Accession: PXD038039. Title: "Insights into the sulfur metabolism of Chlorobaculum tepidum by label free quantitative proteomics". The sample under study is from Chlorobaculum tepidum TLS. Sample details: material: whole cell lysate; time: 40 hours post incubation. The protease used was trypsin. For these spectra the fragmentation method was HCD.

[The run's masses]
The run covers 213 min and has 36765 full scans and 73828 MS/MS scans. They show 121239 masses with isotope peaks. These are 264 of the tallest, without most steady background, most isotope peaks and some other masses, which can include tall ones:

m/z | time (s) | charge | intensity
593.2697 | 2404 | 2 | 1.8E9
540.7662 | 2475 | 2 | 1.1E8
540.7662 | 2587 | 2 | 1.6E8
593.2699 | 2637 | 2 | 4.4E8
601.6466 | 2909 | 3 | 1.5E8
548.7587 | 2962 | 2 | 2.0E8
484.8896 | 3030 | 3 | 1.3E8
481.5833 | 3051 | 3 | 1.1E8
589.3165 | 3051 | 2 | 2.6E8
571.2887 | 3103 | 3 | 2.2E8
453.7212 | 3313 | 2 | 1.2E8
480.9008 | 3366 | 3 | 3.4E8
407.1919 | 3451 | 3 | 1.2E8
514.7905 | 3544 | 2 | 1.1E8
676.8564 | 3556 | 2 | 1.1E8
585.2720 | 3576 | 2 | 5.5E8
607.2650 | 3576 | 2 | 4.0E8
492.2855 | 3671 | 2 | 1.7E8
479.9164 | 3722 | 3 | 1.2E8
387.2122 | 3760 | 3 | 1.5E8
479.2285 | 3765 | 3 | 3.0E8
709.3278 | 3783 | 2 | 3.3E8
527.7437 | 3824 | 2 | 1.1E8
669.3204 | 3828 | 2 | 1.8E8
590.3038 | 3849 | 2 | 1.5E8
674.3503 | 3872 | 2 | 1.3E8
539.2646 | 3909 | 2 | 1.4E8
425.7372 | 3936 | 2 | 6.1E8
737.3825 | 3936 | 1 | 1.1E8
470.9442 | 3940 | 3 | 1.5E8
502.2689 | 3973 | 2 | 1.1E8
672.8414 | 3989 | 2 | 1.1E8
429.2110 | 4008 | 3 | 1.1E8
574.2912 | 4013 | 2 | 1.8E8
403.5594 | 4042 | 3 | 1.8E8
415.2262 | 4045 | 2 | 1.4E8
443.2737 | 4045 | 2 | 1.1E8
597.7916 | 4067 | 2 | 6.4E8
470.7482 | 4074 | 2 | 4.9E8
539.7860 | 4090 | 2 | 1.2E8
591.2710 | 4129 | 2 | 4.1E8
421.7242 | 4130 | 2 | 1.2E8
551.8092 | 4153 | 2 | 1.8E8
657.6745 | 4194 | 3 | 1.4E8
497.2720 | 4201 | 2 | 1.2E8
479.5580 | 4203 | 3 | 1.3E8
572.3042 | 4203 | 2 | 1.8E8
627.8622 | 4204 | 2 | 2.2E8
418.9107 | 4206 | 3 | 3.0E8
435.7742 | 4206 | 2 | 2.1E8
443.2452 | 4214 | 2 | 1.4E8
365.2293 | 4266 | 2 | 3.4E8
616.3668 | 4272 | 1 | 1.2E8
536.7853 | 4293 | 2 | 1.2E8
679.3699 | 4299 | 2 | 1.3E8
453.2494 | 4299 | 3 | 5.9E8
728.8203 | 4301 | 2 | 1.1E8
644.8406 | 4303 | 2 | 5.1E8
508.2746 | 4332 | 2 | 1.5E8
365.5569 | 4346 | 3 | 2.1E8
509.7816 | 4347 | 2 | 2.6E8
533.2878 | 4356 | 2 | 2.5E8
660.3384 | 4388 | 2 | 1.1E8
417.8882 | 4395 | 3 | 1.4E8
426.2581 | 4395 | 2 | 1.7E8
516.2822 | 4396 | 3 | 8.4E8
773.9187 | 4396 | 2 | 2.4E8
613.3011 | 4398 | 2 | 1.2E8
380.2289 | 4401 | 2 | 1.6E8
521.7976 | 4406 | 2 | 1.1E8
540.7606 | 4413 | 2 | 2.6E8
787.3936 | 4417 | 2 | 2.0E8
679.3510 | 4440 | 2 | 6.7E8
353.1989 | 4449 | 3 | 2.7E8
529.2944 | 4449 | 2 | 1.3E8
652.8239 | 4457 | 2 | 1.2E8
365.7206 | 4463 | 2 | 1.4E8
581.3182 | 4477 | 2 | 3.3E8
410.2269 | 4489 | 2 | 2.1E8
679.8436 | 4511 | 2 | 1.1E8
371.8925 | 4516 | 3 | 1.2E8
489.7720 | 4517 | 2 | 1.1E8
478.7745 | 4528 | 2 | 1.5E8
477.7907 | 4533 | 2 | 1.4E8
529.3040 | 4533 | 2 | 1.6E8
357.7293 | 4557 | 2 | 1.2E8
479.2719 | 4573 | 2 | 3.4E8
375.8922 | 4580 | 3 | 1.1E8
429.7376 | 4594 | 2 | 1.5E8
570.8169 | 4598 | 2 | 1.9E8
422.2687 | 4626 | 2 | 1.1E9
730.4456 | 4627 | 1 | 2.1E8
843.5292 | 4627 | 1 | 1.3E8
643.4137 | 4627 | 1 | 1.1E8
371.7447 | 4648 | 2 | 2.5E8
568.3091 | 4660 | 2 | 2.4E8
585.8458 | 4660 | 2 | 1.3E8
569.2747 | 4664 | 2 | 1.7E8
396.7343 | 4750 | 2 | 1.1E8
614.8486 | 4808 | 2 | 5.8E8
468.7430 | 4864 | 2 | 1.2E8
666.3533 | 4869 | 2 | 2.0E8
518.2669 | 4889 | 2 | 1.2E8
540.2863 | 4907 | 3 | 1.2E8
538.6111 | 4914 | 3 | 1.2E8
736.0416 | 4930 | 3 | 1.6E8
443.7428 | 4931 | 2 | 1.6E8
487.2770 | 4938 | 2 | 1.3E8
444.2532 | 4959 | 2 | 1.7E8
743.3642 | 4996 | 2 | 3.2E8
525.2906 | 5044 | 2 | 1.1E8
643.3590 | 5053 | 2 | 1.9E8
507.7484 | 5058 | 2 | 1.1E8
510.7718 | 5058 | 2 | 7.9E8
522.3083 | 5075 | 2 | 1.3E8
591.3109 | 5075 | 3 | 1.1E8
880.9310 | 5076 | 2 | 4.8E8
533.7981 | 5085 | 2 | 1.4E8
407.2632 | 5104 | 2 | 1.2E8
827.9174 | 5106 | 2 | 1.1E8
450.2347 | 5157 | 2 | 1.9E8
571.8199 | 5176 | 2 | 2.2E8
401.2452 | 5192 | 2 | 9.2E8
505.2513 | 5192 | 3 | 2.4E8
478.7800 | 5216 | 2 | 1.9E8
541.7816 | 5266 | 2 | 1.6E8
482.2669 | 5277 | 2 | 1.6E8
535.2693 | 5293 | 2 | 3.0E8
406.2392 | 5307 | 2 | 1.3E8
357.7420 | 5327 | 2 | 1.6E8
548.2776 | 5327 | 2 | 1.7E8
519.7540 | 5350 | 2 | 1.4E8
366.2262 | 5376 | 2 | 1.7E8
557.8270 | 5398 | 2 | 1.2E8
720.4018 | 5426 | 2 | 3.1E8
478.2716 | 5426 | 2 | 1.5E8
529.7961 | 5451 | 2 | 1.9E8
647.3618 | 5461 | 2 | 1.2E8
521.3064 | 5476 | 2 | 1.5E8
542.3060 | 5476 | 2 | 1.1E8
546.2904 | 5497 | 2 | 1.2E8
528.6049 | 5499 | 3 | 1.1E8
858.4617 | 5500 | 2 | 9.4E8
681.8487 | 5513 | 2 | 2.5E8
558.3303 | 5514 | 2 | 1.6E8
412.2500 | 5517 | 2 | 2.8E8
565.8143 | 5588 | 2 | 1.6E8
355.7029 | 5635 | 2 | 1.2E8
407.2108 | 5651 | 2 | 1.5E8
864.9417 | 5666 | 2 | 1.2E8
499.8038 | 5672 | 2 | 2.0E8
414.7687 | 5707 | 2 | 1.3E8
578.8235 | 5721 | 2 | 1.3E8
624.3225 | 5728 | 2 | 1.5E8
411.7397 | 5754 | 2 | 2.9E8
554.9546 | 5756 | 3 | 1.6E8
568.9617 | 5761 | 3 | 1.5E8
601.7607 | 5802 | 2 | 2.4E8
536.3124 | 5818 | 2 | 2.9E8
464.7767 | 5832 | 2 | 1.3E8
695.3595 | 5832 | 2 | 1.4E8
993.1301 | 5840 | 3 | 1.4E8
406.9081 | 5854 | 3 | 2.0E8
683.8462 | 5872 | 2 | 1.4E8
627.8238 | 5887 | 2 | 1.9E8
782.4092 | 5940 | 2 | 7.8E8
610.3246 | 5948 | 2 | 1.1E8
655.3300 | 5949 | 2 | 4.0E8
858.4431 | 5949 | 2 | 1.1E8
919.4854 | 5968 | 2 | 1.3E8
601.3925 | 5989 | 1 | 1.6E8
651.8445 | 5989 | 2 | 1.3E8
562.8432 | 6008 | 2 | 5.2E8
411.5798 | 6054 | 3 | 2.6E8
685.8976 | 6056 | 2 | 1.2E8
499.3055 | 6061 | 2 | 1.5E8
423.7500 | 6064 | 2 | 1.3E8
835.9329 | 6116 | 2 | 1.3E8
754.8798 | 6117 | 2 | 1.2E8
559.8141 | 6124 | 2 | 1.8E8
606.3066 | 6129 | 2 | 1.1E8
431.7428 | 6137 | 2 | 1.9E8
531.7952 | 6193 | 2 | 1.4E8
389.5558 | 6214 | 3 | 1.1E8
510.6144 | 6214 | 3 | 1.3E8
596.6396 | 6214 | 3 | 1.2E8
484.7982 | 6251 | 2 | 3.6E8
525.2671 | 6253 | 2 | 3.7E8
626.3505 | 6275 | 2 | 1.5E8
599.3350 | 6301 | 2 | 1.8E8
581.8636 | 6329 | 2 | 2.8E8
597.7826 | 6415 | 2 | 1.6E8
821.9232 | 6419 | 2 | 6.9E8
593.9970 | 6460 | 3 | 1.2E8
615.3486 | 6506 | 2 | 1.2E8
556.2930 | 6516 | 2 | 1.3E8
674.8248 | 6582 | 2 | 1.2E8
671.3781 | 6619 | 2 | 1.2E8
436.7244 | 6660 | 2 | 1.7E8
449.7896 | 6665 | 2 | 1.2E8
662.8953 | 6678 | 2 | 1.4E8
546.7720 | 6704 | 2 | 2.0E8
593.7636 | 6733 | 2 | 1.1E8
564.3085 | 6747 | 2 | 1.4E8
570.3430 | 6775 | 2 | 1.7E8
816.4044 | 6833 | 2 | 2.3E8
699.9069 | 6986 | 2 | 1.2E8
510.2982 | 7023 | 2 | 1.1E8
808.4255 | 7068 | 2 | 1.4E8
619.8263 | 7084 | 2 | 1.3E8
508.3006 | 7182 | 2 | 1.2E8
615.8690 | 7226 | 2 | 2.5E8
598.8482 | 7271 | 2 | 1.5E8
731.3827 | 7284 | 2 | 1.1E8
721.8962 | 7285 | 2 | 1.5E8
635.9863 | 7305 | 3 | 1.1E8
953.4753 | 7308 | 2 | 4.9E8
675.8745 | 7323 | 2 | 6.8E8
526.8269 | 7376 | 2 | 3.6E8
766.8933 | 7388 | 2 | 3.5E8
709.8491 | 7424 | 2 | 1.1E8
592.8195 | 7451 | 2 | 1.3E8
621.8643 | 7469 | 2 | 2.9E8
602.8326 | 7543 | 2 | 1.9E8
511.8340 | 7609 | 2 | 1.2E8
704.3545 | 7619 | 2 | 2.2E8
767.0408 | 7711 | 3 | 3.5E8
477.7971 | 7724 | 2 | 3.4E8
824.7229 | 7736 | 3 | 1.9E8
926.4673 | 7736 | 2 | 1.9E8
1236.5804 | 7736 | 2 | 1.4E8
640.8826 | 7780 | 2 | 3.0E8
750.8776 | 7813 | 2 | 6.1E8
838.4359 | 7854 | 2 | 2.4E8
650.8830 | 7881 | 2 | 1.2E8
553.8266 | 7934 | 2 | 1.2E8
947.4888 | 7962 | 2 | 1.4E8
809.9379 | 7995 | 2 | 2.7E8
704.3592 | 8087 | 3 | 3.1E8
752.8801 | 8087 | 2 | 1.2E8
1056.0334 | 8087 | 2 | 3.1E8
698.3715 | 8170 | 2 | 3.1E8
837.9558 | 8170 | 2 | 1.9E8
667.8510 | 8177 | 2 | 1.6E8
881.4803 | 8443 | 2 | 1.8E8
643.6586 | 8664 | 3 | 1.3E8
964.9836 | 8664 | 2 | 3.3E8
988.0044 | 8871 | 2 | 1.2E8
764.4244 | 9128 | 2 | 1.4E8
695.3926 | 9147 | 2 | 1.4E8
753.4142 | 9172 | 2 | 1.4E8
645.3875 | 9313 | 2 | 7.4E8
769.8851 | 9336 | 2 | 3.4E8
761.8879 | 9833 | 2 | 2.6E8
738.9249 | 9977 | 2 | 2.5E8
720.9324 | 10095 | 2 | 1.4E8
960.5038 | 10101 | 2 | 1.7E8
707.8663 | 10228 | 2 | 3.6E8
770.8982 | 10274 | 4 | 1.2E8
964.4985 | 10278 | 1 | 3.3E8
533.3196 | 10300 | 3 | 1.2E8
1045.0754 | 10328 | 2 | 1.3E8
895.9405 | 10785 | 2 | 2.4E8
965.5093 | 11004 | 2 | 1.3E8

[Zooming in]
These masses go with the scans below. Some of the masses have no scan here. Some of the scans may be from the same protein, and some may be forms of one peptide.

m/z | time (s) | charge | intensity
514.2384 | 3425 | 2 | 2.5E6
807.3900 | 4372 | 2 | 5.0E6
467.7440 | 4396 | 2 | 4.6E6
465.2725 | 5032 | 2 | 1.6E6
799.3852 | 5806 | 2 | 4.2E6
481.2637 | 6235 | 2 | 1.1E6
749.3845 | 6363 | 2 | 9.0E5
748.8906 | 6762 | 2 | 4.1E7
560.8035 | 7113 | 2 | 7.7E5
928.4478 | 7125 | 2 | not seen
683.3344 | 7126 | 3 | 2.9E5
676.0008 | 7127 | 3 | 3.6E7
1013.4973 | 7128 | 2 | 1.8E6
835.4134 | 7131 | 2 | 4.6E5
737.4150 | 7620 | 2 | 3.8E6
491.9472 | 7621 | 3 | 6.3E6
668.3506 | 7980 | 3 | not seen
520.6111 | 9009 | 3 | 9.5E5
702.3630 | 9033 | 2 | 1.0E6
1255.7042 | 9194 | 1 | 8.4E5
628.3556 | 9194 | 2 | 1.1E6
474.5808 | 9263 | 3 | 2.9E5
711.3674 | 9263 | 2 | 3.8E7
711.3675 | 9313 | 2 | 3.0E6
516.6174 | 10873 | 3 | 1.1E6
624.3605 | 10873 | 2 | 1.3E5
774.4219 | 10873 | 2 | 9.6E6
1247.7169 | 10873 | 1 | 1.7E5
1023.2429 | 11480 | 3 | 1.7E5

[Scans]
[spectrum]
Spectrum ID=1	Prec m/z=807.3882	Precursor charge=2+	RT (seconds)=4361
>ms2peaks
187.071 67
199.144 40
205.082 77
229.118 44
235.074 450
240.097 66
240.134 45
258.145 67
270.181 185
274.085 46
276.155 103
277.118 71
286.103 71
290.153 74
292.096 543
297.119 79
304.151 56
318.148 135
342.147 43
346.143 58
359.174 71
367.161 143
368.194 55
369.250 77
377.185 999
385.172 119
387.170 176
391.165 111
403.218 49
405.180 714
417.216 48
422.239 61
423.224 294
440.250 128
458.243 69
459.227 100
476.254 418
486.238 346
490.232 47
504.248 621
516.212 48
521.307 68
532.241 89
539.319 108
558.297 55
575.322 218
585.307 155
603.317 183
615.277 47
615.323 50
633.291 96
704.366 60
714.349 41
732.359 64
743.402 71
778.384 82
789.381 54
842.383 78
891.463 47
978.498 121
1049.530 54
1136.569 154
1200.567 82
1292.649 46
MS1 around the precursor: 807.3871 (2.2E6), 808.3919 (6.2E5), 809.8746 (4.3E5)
Peak annotations: 842.383 y7 | 1200.567 y11 | 558.297 y5-CH4SO | 615.323 y6-CH4SO | 778.384 y7-CH4SO | 891.463 y8-CH4SO | 978.498 y9-CH4SO | 1136.569 y11-CH4SO | 240.097 b2-H2O | 297.119 b3-H2O
Putative peptide: EQGVSASIYGSM[Oxidation]VNR
Certainty: 60%
Source protein: Ferrous iron transport protein B (feoB-1, Q8KBP3), if the peptide is right

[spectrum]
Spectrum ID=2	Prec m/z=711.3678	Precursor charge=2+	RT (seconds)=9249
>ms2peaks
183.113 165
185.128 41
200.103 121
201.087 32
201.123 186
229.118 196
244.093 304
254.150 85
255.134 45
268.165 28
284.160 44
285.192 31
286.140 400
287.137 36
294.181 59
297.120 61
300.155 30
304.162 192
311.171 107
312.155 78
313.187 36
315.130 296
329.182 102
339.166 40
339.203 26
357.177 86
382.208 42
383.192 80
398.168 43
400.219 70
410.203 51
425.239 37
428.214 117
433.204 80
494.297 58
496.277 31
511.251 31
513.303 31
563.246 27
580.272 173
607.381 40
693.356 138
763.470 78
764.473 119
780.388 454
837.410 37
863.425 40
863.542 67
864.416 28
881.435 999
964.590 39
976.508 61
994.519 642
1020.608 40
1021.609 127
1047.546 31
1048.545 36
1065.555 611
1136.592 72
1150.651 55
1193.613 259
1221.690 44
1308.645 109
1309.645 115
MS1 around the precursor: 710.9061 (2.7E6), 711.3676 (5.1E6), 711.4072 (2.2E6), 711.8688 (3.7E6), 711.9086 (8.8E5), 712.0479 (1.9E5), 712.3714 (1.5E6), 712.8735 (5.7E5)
Peak annotations: 304.162 y2 +ER | 433.204 y3 +E | 580.272 y4 +F | 693.356 y5 +L | 780.388 y6 +S | 881.435 y7 +T | 994.519 y8 +L | 1065.555 y9 +A | 1136.592 y10 +A | 1193.613 y11 +G | 1308.645 y12 +D | 229.118 b2 +LD | 286.140 b3 +G | 357.177 b4 +A | 428.214 b5 +A | 287.137 y2-NH3 | 563.246 y4-NH3 | 863.425 y7-H2O | 864.416 y7-NH3 | 976.508 y8-H2O | 1047.546 y9-H2O | 339.166 b4-H2O | 410.203 b5-H2O | 201.123 a2 | 329.182 a4 | 400.219 a5 | 185.128 int AL | 200.103 int GAA | 244.093 int DGA | 313.187 int GAAL | 315.130 int DGAA | 1048.545 y9-H2O M+1 | 1309.645 y12 M+1
Putative peptide: LDGAALTSLFEER
Certainty: 99%
Source protein: Ferrous iron transport protein B (feoB-1, Q8KBP3)
Probably mixed in: LSAEGTVGVISLFK/2 at m/z 710.91, with 294.181 y2 | 494.297 y4 | 607.381 y5 | 763.470 y7 | 1020.608 y10

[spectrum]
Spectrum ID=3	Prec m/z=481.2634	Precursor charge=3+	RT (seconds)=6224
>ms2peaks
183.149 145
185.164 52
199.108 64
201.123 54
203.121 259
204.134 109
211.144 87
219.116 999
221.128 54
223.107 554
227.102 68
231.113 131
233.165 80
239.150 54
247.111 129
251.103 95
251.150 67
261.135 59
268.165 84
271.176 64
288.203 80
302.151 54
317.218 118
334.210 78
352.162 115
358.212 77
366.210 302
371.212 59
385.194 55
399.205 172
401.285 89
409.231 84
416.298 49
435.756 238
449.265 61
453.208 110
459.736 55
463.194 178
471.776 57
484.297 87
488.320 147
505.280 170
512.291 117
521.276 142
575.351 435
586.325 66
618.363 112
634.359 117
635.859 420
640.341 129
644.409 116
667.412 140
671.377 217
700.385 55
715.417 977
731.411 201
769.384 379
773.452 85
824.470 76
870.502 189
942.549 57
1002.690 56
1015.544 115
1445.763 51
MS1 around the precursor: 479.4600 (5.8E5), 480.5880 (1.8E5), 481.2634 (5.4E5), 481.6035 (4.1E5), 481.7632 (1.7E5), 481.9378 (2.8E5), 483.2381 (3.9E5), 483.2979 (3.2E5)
Peak annotations: no ion series assigned
Putative peptide: not identified

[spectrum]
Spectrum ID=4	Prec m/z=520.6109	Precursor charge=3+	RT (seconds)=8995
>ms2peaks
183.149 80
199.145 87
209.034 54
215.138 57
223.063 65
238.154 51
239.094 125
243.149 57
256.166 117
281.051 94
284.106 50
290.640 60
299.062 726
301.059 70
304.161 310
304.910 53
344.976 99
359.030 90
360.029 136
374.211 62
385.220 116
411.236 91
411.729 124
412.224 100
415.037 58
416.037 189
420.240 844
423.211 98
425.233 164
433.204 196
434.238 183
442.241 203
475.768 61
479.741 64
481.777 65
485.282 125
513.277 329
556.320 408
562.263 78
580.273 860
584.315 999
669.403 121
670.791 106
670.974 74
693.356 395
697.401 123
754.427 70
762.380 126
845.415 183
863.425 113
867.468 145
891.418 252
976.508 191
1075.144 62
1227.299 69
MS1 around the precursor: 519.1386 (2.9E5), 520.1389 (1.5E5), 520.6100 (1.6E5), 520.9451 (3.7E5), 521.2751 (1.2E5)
Relative to scan 2, the neutral mass is about 138.09 Da heavier. Recurring here: scan 2's y2, y3, y4 and y5.
Peak annotations: 304.161 y2 +ER | 433.204 y3 +E | 580.273 y4 +F | 290.640 y4(2+) | 693.356 y5 +L | 762.380 y6 +S[Dehydrated] | 863.425 y7 +T | 976.508 y8 +L | 385.220 b3 +RLD | 442.241 b4 +G | 513.277 b5 +A | 584.315 b6 +A | 697.401 b7 +L | 867.468 b9 +TS[Dehydrated] | 434.238 b9(2+) | 562.263 y4-H2O | 845.415 y7-H2O | 423.211 y7-H2O(2+) | 425.233 b9-H2O(2+) | 481.777 b10-H2O(2+) | 485.282 a5 | 556.320 a6 | 669.403 a7 | 215.138 int LT | 256.166 int AAL
Putative peptide: RLDGAALTS[Dehydrated]LFEER
Certainty: 80%
Runners-up: RLDGAALT[Dehydrated]SLFEER [10%]
The site of the modification is ambiguous.
Source protein: Ferrous iron transport protein B (feoB-1, Q8KBP3)

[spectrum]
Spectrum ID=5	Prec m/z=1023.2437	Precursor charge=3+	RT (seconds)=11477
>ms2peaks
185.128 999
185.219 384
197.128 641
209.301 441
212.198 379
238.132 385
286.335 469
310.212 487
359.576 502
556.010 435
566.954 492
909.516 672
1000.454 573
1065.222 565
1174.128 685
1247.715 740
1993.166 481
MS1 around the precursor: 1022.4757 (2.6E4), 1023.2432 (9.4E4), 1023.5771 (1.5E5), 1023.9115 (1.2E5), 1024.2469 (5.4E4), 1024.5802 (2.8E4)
Peak annotations: 909.516 y9 | 1247.715 y13 | 1174.128 y22(2+) | 185.128 b2 +AI | 310.212 int IVP
Putative peptide: AIVPVLQPFGIQEKNWPAAVGLFAGVFAK
Certainty: 60%
Source protein: Ferrous iron transport protein B (feoB-1, Q8KBP3), if the peptide is right

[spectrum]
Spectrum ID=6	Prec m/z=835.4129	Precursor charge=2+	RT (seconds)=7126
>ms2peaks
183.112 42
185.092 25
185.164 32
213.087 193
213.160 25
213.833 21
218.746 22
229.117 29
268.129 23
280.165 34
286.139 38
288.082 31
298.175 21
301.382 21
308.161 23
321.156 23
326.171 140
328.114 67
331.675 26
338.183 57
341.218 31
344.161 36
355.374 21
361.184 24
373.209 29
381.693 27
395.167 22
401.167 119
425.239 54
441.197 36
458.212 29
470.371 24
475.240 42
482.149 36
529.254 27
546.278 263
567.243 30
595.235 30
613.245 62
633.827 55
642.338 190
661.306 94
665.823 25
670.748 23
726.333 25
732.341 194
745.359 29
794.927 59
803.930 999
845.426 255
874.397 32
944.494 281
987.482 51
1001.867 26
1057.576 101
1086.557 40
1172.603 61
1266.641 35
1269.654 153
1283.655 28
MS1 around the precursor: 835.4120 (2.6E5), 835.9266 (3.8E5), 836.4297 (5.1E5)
Peak annotations: 338.183 y2 +YR | 475.240 y3 +H | 546.278 y4 +A | 661.306 y5 +D | 732.341 y6 +A | 845.426 y7 +I | 944.494 y8 +V | 1057.576 y9 +I | 1172.603 y10 +D | 1269.654 y11 +P | 286.139 b3 +LGD | 401.167 b4 +D | 613.245 b6 +PD | 726.333 b7 +I | 321.156 y2-NH3 | 458.212 y3-NH3 | 529.254 y4-NH3 | 268.129 b3-H2O | 595.235 b6-H2O | 185.092 int DP-CO | 185.164 int IV-CO | 213.087 int DP | 213.160 int IV | 229.117 int DI | 288.082 int GDD | 326.171 int PDI | 328.114 int DDP | 395.167 int ADAH | 425.239 int PDIV | 441.197 int DPDI
Putative peptide: LGDDPDIVIADAHYR
Certainty: 99%
Source protein: Ferrous iron transport protein B (feoB-1, Q8KBP3)

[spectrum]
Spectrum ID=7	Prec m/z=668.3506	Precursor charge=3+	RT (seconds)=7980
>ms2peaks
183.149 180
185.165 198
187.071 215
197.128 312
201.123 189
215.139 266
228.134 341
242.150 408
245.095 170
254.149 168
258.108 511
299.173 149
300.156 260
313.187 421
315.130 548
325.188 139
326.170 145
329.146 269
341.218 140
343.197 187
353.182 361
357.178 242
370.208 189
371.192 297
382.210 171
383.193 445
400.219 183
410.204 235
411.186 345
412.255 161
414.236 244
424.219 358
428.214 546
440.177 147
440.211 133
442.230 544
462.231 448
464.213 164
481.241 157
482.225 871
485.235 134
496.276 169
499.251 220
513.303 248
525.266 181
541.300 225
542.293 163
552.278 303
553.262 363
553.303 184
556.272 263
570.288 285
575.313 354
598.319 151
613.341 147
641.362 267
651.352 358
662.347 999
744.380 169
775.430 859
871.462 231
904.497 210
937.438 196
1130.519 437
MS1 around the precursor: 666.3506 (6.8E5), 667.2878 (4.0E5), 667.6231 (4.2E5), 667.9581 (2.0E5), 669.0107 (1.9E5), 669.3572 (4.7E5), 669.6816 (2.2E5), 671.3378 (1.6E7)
Peak annotations: no ion series assigned
Putative peptide: no reliable match

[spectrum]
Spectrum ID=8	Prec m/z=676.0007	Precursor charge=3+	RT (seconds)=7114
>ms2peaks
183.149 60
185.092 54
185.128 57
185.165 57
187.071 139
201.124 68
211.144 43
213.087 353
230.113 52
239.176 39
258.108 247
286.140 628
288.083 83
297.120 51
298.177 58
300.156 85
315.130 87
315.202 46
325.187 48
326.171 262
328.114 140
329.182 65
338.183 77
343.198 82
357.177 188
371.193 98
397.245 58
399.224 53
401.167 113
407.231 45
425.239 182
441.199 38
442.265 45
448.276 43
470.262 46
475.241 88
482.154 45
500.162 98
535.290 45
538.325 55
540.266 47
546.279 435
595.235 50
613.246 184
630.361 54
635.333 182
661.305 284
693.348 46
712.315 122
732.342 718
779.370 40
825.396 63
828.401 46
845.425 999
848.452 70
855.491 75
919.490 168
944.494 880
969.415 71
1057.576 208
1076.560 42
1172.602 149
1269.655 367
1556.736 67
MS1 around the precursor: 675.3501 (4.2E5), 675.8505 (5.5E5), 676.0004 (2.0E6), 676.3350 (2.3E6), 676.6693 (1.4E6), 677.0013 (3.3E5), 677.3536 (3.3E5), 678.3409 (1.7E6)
Relative to scan 6, this peptide measures about 356.17 Da heavier. Shared peaks include that scan's y4, y5, y6, y7, y8, y9, y10 and y11. Shifted by that mass: that scan's b6 to 969.415 (b10 here).
Peak annotations: 338.183 y2 +YR | 475.241 y3 +H | 546.279 y4 +A | 661.305 y5 +D | 732.342 y6 +A | 845.425 y7 +I | 944.494 y8 +V | 1057.576 y9 +I | 1172.602 y10 +D | 1269.655 y11 +P | 635.333 y11(2+) | 1556.736 y14 +GDD | 286.140 b3 +VAD | 357.177 b4 +A | 470.262 b5 +L | 969.415 b10 | 828.401 y7-NH3 | 329.182 a4 | 442.265 a5 | 185.092 int DP-CO | 185.128 int AL | 187.071 int AD | 213.087 int DP | 258.108 int ADA | 288.083 int GDD | 300.156 int DAL | 326.171 int PDI | 328.114 int DDP | 371.193 int ADAL | 399.224 int VIAD | 401.167 int LGDD | 425.239 int PDIV | 441.199 int DPDI | 538.325 int PDIVI
Putative peptide: VADALGDDPDIVIADAHYR
Certainty: 99%
Source protein: Ferrous iron transport protein B (feoB-1, Q8KBP3)
Probably mixed in: GSSTVAEALQLM[Oxidation]K/2 at m/z 675.85, with 407.231 y3 | 535.290 y4 | 848.452 y7 | 919.490 y8

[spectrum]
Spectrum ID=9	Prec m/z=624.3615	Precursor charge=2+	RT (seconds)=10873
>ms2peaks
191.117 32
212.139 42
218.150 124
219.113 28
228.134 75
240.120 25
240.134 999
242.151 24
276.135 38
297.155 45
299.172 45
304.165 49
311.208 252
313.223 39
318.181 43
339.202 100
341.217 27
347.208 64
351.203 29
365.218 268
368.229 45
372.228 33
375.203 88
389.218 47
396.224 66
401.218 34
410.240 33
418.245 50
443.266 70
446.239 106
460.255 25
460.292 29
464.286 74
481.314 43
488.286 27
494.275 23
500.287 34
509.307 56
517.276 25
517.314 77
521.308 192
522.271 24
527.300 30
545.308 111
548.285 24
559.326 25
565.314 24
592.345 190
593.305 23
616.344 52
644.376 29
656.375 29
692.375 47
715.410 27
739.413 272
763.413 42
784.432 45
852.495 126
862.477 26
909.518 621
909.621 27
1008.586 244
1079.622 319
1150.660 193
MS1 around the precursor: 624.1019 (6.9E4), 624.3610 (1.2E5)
Peak annotations: 218.150 y2 +AK | 365.218 y3 +F | 464.286 y4 +V | 521.308 y5 +G | 592.345 y6 +A | 739.413 y7 +F | 852.495 y8 +L | 909.518 y9 +G | 1008.586 y10 +V | 1079.622 y11 +A | 1150.660 y12 +A | 240.134 b3 +PAA | 339.202 b4 +V | 396.224 b5 +G | 509.307 b6 +L | 656.375 b7 +F | 784.432 b9 +AG | 347.208 y3-H2O | 212.139 a3 | 311.208 a4 | 368.229 a5 | 481.314 a6 | 191.117 int FA-CO | 219.113 int FA | 228.134 int AVG | 242.151 int AAV | 276.135 int FAG | 299.172 int AAVG | 304.165 int GVF | 318.181 int GLF | 341.217 int AVGL | 375.203 int FAGV | 389.218 int GLFA
Putative peptide: PAAVGLFAGVFAK
Certainty: 99%
Source protein: Ferrous iron transport protein B (feoB-1, Q8KBP3)

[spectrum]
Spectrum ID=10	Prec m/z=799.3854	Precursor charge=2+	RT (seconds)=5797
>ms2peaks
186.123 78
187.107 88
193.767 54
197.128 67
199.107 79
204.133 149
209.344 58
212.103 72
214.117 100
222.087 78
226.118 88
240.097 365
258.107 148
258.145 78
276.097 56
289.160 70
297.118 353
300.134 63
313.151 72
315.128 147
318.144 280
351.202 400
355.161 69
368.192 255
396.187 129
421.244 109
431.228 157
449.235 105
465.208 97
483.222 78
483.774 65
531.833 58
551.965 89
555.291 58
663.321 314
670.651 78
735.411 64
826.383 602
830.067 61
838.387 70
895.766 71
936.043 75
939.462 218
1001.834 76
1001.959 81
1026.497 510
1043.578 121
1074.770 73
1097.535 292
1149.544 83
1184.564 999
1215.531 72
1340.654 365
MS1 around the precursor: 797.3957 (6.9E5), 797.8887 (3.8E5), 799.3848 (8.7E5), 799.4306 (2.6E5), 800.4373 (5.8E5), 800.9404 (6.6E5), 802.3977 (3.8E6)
Peak annotations: 289.160 y2 +NR | 663.321 y6 | 826.383 y7 +Y | 939.462 y8 +I | 1026.497 y9 +S | 1097.535 y10 +A | 1184.564 y11 +S | 1340.654 y13 +GV | 258.107 b2 +EQ | 315.128 b3 +G | 240.097 b2-H2O | 297.118 b3-H2O | 396.187 b4-H2O | 483.222 b5-H2O | 186.123 int VN-CO | 187.107 int VS | 214.117 int VN | 258.145 int VSA | 276.097 int GSM | 300.134 int SMV-H2O | 318.144 int SMV
Putative peptide: EQGVSASIYGSMVNR
Certainty: 99%
Source protein: Ferrous iron transport protein B (feoB-1, Q8KBP3)

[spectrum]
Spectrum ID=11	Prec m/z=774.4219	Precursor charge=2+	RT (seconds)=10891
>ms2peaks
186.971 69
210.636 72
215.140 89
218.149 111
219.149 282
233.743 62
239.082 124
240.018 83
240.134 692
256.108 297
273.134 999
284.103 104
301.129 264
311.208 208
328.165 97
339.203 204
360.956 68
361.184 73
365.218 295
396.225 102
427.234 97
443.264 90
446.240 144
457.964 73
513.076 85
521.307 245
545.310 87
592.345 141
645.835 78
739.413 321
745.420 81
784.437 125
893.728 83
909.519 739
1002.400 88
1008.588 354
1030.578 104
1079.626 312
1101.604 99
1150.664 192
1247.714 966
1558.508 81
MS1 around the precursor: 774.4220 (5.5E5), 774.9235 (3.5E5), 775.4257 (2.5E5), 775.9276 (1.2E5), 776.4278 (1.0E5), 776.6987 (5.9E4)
Against scan 9, this peptide measures about 300.12 Da heavier. The two peak together, so the shorter may have broken off the longer in the ion source. Shared peaks include that scan's y3, y5, y6, y7, y9, y10, y11 and y12.
Peak annotations: 218.149 y2 +AK | 365.218 y3 +F | 521.307 y5 +GV | 592.345 y6 +A | 739.413 y7 +F | 909.519 y9 +GL | 1008.588 y10 +V | 1079.626 y11 +A | 1150.664 y12 +A | 1247.714 y13 +P | 301.129 b2 +NW | 284.103 b2-NH3 | 273.134 a2 | 240.134 int PAA | 339.203 int PAAV | 396.225 int PAAVG
Putative peptide: NWPAAVGLFAGVFAK
Certainty: 99%
Source protein: Ferrous iron transport protein B (feoB-1, Q8KBP3)

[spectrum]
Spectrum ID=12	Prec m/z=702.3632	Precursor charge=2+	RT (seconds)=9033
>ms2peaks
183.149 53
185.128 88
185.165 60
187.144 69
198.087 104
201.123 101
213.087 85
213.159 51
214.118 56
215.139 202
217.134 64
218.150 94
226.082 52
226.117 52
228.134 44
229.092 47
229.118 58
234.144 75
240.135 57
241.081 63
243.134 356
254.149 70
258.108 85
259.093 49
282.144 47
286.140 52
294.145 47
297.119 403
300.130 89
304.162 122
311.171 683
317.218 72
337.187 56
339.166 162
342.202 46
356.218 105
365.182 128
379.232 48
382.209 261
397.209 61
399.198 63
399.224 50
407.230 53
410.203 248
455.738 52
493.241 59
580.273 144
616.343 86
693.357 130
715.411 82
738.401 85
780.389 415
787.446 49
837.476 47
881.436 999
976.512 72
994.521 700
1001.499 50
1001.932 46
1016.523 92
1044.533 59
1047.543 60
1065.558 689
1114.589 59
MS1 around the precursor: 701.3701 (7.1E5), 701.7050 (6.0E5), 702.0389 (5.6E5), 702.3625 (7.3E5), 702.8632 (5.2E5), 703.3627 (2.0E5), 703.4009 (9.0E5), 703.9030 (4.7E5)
Peak annotations: no ion series assigned
Putative peptide: unknown

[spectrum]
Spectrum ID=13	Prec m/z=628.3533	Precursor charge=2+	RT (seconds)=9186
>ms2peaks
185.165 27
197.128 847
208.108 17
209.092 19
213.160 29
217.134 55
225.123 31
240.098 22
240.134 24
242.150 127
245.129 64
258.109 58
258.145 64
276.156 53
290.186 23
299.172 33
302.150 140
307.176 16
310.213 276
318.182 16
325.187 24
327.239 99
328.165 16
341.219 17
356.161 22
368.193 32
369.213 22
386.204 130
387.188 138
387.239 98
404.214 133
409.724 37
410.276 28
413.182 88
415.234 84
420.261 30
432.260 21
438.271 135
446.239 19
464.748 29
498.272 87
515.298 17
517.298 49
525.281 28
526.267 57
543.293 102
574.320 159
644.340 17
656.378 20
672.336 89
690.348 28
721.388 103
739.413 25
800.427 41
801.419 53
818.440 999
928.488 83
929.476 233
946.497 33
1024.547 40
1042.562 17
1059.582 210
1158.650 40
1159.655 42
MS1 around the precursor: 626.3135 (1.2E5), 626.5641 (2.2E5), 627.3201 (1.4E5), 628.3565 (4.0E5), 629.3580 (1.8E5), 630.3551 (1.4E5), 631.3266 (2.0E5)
Peak annotations: 276.156 y2 +EK | 404.214 y3 +Q | 517.298 y4 +I | 574.320 y5 +G | 721.388 y6 +F | 818.440 y7 +P | 409.724 y7(2+) | 946.497 y8 +Q | 1059.582 y9 +L | 1158.650 y10 +V | 197.128 b2 +PV | 310.213 b3 +L | 438.271 b4 +Q | 739.413 b7 +PFG | 258.145 y2-H2O | 386.204 y3-H2O | 387.188 y3-NH3 | 800.427 y7-H2O | 801.419 y7-NH3 | 928.488 y8-H2O | 929.476 y8-NH3 | 464.748 y8-H2O(2+) | 1042.562 y9-NH3 | 420.261 b4-H2O | 410.276 a4 | 185.165 int VL-CO | 213.160 int VL | 217.134 int PF-CO | 240.098 int QE-H2O | 242.150 int LQ | 245.129 int PF | 258.109 int QE | 299.172 int GIQ | 302.150 int PFG | 318.182 int FGI | 341.219 int VLQ | 415.234 int PFGI | 446.239 int FGIQ | 543.293 int PFGIQ | 672.336 int PFGIQE | 1159.655 y10 M+1
Putative peptide: PVLQPFGIQEK
Certainty: 99%
Source protein: Ferrous iron transport protein B (feoB-1, Q8KBP3)

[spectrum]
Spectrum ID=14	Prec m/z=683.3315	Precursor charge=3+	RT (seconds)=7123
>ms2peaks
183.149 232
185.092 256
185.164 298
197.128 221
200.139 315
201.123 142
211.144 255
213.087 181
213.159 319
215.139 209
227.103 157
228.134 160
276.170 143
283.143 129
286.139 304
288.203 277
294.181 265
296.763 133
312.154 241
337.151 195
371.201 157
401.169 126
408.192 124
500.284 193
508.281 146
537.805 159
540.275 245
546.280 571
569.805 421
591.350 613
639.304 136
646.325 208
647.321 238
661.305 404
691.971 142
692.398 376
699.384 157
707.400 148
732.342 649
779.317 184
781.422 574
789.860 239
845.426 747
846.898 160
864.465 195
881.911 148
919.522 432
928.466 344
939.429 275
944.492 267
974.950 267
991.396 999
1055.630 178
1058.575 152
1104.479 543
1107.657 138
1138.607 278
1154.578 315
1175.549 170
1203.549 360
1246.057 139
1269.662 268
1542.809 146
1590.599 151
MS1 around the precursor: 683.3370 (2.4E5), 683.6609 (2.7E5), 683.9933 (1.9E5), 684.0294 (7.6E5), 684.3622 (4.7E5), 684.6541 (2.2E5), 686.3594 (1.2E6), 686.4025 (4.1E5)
Relative to scan 8, the neutral mass is about 21.99 Da heavier. The peaks in common include scan 8's b3, y4, y5, y6, y7, y8 and y11. Moved by the same mass: scan 8's b10 to 991.396.
Peak annotations: 546.280 y4 | 661.305 y5 +D | 732.342 y6 +A | 845.426 y7 +I | 944.492 y8 +V | 1269.662 y11 +PDI | 789.860 y14(2+) +GD[Cation:Na]D | 939.429 y17(2+) +DAL | 974.950 y18(2+) +A | 286.139 b3 +VAD | 779.317 b8 | 991.396 b10 +PD | 1104.479 b11 +I | 1203.549 b12 +V | 846.898 b17-H2O(2+) | 1175.549 a12
Putative peptide: VADALGDDPDIVIADAHYR + a sodium ion in place of a proton (+21.982 Da) (site open)
Certainty: 90%
Source protein: Ferrous iron transport protein B (feoB-1, Q8KBP3)

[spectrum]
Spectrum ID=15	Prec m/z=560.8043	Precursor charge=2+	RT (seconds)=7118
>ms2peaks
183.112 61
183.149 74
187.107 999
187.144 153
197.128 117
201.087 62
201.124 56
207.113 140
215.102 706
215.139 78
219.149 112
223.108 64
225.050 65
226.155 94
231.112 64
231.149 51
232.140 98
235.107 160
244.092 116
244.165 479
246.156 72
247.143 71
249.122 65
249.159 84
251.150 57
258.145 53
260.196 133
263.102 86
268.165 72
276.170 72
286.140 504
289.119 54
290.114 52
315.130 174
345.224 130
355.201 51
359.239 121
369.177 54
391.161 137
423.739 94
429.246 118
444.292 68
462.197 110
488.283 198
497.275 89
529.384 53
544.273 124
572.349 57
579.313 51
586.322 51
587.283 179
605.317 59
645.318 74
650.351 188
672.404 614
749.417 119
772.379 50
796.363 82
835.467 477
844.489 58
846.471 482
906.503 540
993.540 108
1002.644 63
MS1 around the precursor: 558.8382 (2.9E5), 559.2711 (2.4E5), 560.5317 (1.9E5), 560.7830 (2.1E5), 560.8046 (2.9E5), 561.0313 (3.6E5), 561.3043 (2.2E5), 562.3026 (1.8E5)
Peak annotations: 246.156 y2 +AR | 359.239 y3 +L | 488.283 y4 +E | 672.404 y6 +IA | 835.467 y7 +Y | 906.503 y8 +A | 215.102 b2 +DV | 286.140 b3 +A | 544.273 b5-H2O | 187.107 a2 | 258.145 a3 | 201.087 int AE | 207.113 int AY-CO | 235.107 int AY
Putative peptide: DVAYIAELAR
Certainty: 99%
Source protein: Aspartyl/glutamyl-tRNA(Asn/Gln) amidotransferase subunit C (gatC, Q8KBF4)

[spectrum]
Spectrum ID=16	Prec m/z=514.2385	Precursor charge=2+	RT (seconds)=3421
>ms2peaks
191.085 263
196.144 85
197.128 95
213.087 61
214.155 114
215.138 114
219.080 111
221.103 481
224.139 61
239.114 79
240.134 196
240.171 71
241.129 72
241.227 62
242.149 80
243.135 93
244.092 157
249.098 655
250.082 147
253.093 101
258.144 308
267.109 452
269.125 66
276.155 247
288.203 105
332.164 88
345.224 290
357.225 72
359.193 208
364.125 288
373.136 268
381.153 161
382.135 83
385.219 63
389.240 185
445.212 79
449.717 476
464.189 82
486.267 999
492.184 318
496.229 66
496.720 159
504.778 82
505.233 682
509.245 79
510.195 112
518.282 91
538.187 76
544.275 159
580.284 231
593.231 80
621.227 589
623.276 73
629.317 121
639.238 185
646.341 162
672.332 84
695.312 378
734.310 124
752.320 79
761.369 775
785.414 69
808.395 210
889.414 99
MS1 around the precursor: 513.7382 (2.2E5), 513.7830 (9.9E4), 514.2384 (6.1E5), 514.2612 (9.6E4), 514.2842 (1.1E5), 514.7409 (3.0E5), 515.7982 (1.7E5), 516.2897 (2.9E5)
Peak annotations: 276.155 y2 +EK | 389.240 y3 +L | 518.282 y4 +E | 646.341 y5 +Q | 761.369 y6 +D | 449.717 y7(2+) +H | 267.109 b2 +EH | 382.135 b3 +D | 510.195 b4 +Q | 639.238 b5 +E | 752.320 b6 +L | 258.144 y2-H2O | 629.317 y5-NH3 | 249.098 b2-H2O | 364.125 b3-H2O | 492.184 b4-H2O | 621.227 b5-H2O | 734.310 b6-H2O | 239.114 a2 | 505.233 parent-H2O(2+) | 215.138 int EL-CO | 243.135 int EL | 244.092 int DQ | 253.093 int HD | 373.136 int DQE | 381.153 int HDQ
Putative peptide: EHDQELEK
Certainty: 99%
Source protein: Ferrous iron transport protein B (feoB-1, Q8KBP3)

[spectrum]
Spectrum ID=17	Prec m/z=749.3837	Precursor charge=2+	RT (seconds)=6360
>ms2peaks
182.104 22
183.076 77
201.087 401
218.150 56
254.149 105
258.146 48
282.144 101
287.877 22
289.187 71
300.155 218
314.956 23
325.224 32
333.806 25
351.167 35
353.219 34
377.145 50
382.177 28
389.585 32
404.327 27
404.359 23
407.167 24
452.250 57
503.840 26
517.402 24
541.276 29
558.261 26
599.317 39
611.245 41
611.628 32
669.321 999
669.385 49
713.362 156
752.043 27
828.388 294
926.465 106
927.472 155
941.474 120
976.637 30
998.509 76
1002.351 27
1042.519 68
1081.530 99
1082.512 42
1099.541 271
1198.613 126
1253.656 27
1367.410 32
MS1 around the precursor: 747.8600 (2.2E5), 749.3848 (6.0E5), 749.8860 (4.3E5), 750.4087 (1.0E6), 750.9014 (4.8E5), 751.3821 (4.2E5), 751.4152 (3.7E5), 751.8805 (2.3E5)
Peak annotations: 218.150 y2 +AK | 289.187 y3 +A | 452.250 y4 +Y | 599.317 y5 +F | 713.362 y6 +N | 828.388 y7 +N[Deamidated] | 941.474 y8 +L | 1042.519 y9 +T | 1099.541 y10 +G | 1198.613 y11 +V | 201.087 b2 +EA | 300.155 b3 +V | 1081.530 y10-H2O | 1082.512 y10-NH3 | 183.076 b2-H2O | 282.144 b3-H2O | 258.146 int VGT | 377.145 int N[Deamidated]NF | 382.177 int FYA
Putative peptide: EAVVGTLN[Deamidated]NFYAAK
Certainty: 98%
Source protein: Ferrous iron transport protein B (feoB-1, Q8KBP3)

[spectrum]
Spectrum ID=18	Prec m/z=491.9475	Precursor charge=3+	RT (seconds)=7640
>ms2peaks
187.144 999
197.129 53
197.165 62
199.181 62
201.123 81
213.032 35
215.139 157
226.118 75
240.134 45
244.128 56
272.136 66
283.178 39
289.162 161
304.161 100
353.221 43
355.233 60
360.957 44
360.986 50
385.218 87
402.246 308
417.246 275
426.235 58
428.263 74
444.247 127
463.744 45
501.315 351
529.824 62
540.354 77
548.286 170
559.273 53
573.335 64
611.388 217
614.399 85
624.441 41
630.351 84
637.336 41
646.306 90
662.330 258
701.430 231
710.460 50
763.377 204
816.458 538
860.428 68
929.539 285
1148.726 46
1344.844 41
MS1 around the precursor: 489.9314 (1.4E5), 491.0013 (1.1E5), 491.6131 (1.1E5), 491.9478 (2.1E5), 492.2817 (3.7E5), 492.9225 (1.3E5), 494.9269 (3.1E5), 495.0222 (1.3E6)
Peak annotations: 289.162 y2 +NR | 402.246 y3 +L | 501.315 y4 +V | 614.399 y5 +L | 701.430 y6 +S | 816.458 y7 +D | 929.539 y8 +I | 630.351 y11(2+) +SDK | 215.139 b2 +TL | 860.428 b8 | 272.136 y2-NH3 | 385.218 y3-NH3 | 197.129 b2-H2O | 187.144 a2 | 201.123 int LS | 244.128 int DK | 444.247 int LSDK
Putative peptide: TLSDKIDSLVLNR
Certainty: 99%
Source protein: Ferrous iron transport protein B (feoB-1, Q8KBP3)
Probably mixed in: KQLIGAVTNMIER/3 at m/z 491.61, with 304.161 y2 | 417.246 y3 | 540.354 b5 | 548.286 y4 | 611.388 b6 | 662.330 y5 | 710.460 b7 | 763.377 y6

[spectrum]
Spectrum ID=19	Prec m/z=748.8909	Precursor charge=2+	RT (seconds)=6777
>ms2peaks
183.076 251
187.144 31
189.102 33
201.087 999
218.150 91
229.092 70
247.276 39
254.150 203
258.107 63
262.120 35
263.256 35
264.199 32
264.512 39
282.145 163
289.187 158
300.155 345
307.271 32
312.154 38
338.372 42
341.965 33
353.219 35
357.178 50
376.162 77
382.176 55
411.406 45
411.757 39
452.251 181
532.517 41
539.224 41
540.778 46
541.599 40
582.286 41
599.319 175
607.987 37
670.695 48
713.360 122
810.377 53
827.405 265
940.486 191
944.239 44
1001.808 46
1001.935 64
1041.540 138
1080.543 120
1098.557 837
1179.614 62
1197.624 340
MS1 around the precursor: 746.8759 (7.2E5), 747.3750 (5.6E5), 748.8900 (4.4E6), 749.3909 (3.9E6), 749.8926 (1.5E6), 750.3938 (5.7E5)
Relative to scan 17, the neutral mass is about 0.99 Da lighter. Recurring here: scan 17's b2, b3, y2, y3, y4, y5 and y6. Shifted by that mass: that scan's y7 to 827.405, y8 to 940.486, y9 to 1041.540, y10 to 1098.557, y11 to 1197.624.
Peak annotations: 218.150 y2 +AK | 289.187 y3 +A | 452.251 y4 +Y | 599.319 y5 +F | 713.360 y6 +N | 827.405 y7 +N | 940.486 y8 +L | 1041.540 y9 +T | 1098.557 y10 +G | 1197.624 y11 +V | 201.087 b2 +EA | 300.155 b3 +V | 582.286 y5-NH3 | 810.377 y7-NH3 | 1080.543 y10-H2O | 540.778 y10-H2O(2+) | 1179.614 y11-H2O | 183.076 b2-H2O | 282.145 b3-H2O | 229.092 int NN | 262.120 int NF | 376.162 int NNF | 382.176 int FYA | 539.224 int NNFY
Putative peptide: EAVVGTLNNFYAAK
Certainty: 99%
Source protein: Ferrous iron transport protein B (feoB-1, Q8KBP3)

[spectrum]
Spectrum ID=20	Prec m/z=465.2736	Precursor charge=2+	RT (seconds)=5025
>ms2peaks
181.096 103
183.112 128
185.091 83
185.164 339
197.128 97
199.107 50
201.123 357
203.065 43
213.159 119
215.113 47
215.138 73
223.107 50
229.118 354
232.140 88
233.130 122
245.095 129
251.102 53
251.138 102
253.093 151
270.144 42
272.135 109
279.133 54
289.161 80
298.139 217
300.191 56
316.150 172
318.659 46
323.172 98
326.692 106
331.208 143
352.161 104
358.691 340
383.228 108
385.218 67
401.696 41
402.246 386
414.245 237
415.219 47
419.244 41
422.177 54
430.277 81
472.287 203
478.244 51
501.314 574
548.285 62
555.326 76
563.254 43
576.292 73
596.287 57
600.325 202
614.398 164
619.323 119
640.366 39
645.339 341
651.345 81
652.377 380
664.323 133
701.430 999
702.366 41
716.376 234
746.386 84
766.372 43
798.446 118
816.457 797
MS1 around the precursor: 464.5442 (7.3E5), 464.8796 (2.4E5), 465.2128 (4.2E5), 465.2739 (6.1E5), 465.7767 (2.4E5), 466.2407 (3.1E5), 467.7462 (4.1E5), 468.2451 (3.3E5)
Against scan 18, the neutral mass is about 544.29 Da lighter. Shared peaks include scan 18's y2, y3, y4, y5, y6 and y7.
Peak annotations: 289.161 y2 +NR | 402.246 y3 +L | 501.314 y4 +V | 614.398 y5 +L | 701.430 y6 +S | 816.457 y7 +D | 229.118 b2 +ID | 316.150 b3 +S | 272.135 y2-NH3 | 385.218 y3-NH3 | 798.446 y7-H2O | 298.139 b3-H2O | 201.123 a2 | 185.164 int LV-CO | 203.065 int DS | 213.159 int LV | 300.191 int SLV | 415.219 int DSLV
Putative peptide: IDSLVLNR
Certainty: 99%
Source protein: Ferrous iron transport protein B (feoB-1, Q8KBP3)

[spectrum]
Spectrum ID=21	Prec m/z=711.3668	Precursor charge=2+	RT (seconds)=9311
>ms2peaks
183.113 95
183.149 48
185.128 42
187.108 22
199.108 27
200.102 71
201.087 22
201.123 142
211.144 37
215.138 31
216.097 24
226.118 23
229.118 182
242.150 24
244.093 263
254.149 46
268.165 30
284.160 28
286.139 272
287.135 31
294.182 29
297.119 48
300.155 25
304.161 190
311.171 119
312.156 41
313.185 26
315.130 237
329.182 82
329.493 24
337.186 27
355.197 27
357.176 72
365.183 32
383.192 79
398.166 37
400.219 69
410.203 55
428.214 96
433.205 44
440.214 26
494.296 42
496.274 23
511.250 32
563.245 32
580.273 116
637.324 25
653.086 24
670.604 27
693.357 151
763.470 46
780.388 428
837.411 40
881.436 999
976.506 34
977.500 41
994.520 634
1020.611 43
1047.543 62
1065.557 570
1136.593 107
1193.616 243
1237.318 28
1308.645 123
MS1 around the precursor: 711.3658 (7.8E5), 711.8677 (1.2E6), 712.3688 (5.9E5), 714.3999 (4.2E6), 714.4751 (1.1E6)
The same precursor as scan 2. Recurring here: that scan's y5, y6, y7, y8, y9, y10, y11 and y12.
Peak annotations: 304.161 y2 +ER | 433.205 y3 +E | 580.273 y4 +F | 693.357 y5 +L | 780.388 y6 +S | 881.436 y7 +T | 994.520 y8 +L | 1065.557 y9 +A | 1136.593 y10 +A | 1193.616 y11 +G | 1308.645 y12 +D | 229.118 b2 +LD | 286.139 b3 +G | 357.176 b4 +A | 428.214 b5 +A | 287.135 y2-NH3 | 563.245 y4-NH3 | 976.506 y8-H2O | 977.500 y8-NH3 | 1047.543 y9-H2O | 410.203 b5-H2O | 201.123 a2 | 329.182 a4 | 400.219 a5 | 185.128 int AL | 200.102 int GAA | 215.138 int LT | 244.093 int DGA | 313.185 int GAAL | 315.130 int DGAA
Putative peptide: LDGAALTSLFEER
Certainty: 99%
Source protein: Ferrous iron transport protein B (feoB-1, Q8KBP3)

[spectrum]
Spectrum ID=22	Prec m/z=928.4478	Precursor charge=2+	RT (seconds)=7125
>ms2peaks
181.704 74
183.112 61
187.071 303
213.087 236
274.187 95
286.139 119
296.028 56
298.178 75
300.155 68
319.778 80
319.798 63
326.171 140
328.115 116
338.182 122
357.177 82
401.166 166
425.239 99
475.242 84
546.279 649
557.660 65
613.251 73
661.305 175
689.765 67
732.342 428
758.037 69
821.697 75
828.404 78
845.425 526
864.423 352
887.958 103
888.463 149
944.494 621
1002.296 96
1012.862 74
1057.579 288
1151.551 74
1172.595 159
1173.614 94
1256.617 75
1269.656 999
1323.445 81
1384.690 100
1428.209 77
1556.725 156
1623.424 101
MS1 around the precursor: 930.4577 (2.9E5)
Compared with scan 8, the neutral mass is about 170.10 Da lighter. Shared peaks include scan 8's y5, y6, y7, y8, y9, y10, y11 and y14. Moved by the same mass: scan 8's b5 to 300.155 (b3 here).
Peak annotations: 338.182 y2 +YR | 475.242 y3 +H | 546.279 y4 +A | 661.305 y5 +D | 732.342 y6 +A | 845.425 y7 +I | 944.494 y8 +V | 1057.579 y9 +I | 1172.595 y10 +D | 1269.656 y11 +P | 1384.690 y12 +D | 1556.725 y14 +GD | 187.071 b2 +DA | 300.155 b3 +L | 357.177 b4 +G | 828.404 y7-NH3 | 213.087 int DP | 286.139 int LGD | 326.171 int PDI | 328.115 int DDP | 401.166 int LGDD | 425.239 int PDIV
Putative peptide: DALGDDPDIVIADAHYR
Certainty: 99%
Source protein: Ferrous iron transport protein B (feoB-1, Q8KBP3)

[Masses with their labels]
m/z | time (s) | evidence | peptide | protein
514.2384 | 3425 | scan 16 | EHDQELEK | feoB-1
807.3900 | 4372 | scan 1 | EQGVSASIYGSM[Oxidation]VNR (uncertain) | feoB-1, if the peptide is right
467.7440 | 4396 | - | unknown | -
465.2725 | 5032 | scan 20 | IDSLVLNR | feoB-1
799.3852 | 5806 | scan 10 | EQGVSASIYGSMVNR | feoB-1
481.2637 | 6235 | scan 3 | unknown | -
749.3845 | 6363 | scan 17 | EAVVGTLN[Deamidated]NFYAAK | feoB-1
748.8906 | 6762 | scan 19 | EAVVGTLNNFYAAK | feoB-1
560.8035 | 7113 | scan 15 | DVAYIAELAR | gatC
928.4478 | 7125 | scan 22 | DALGDDPDIVIADAHYR | feoB-1
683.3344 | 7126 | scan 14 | VADALGDDPDIVIADAHYR + a sodium ion in place of a proton (+21.982 Da) (site open) | feoB-1
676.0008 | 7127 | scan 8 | VADALGDDPDIVIADAHYR | feoB-1
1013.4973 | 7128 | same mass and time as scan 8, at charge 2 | VADALGDDPDIVIADAHYR | feoB-1
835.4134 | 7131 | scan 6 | LGDDPDIVIADAHYR | feoB-1
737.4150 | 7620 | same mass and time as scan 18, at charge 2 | TLSDKIDSLVLNR | feoB-1
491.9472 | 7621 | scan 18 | TLSDKIDSLVLNR | feoB-1
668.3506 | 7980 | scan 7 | unknown | -
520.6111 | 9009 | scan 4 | RLDGAALTS[Dehydrated]LFEER (site uncertain) | feoB-1
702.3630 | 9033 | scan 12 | unknown | -
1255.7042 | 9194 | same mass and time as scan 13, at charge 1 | PVLQPFGIQEK | feoB-1
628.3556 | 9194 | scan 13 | PVLQPFGIQEK | feoB-1
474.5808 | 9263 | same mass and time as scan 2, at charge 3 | LDGAALTSLFEER | feoB-1
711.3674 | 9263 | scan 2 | LDGAALTSLFEER | feoB-1
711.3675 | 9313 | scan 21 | LDGAALTSLFEER | feoB-1
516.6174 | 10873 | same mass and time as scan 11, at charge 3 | NWPAAVGLFAGVFAK | feoB-1
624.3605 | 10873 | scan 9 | PAAVGLFAGVFAK | feoB-1
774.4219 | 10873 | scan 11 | NWPAAVGLFAGVFAK | feoB-1
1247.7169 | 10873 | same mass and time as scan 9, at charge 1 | PAAVGLFAGVFAK | feoB-1
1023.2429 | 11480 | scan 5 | AIVPVLQPFGIQEKNWPAAVGLFAGVFAK (uncertain) | feoB-1, if the peptide is right

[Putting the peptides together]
- Scans 2, 4, 6, 8, 9, 10, 11, 13, 14, 16, 17, 18, 19, 20, 21 and 22: 13 peptides of Ferrous iron transport protein B (feoB-1, Q8KBP3). These scans cover residues 229-250, 253-271, 290-302, 578-617 and 674-688 of its 791 residues. Scans 1 and 5 may belong here too.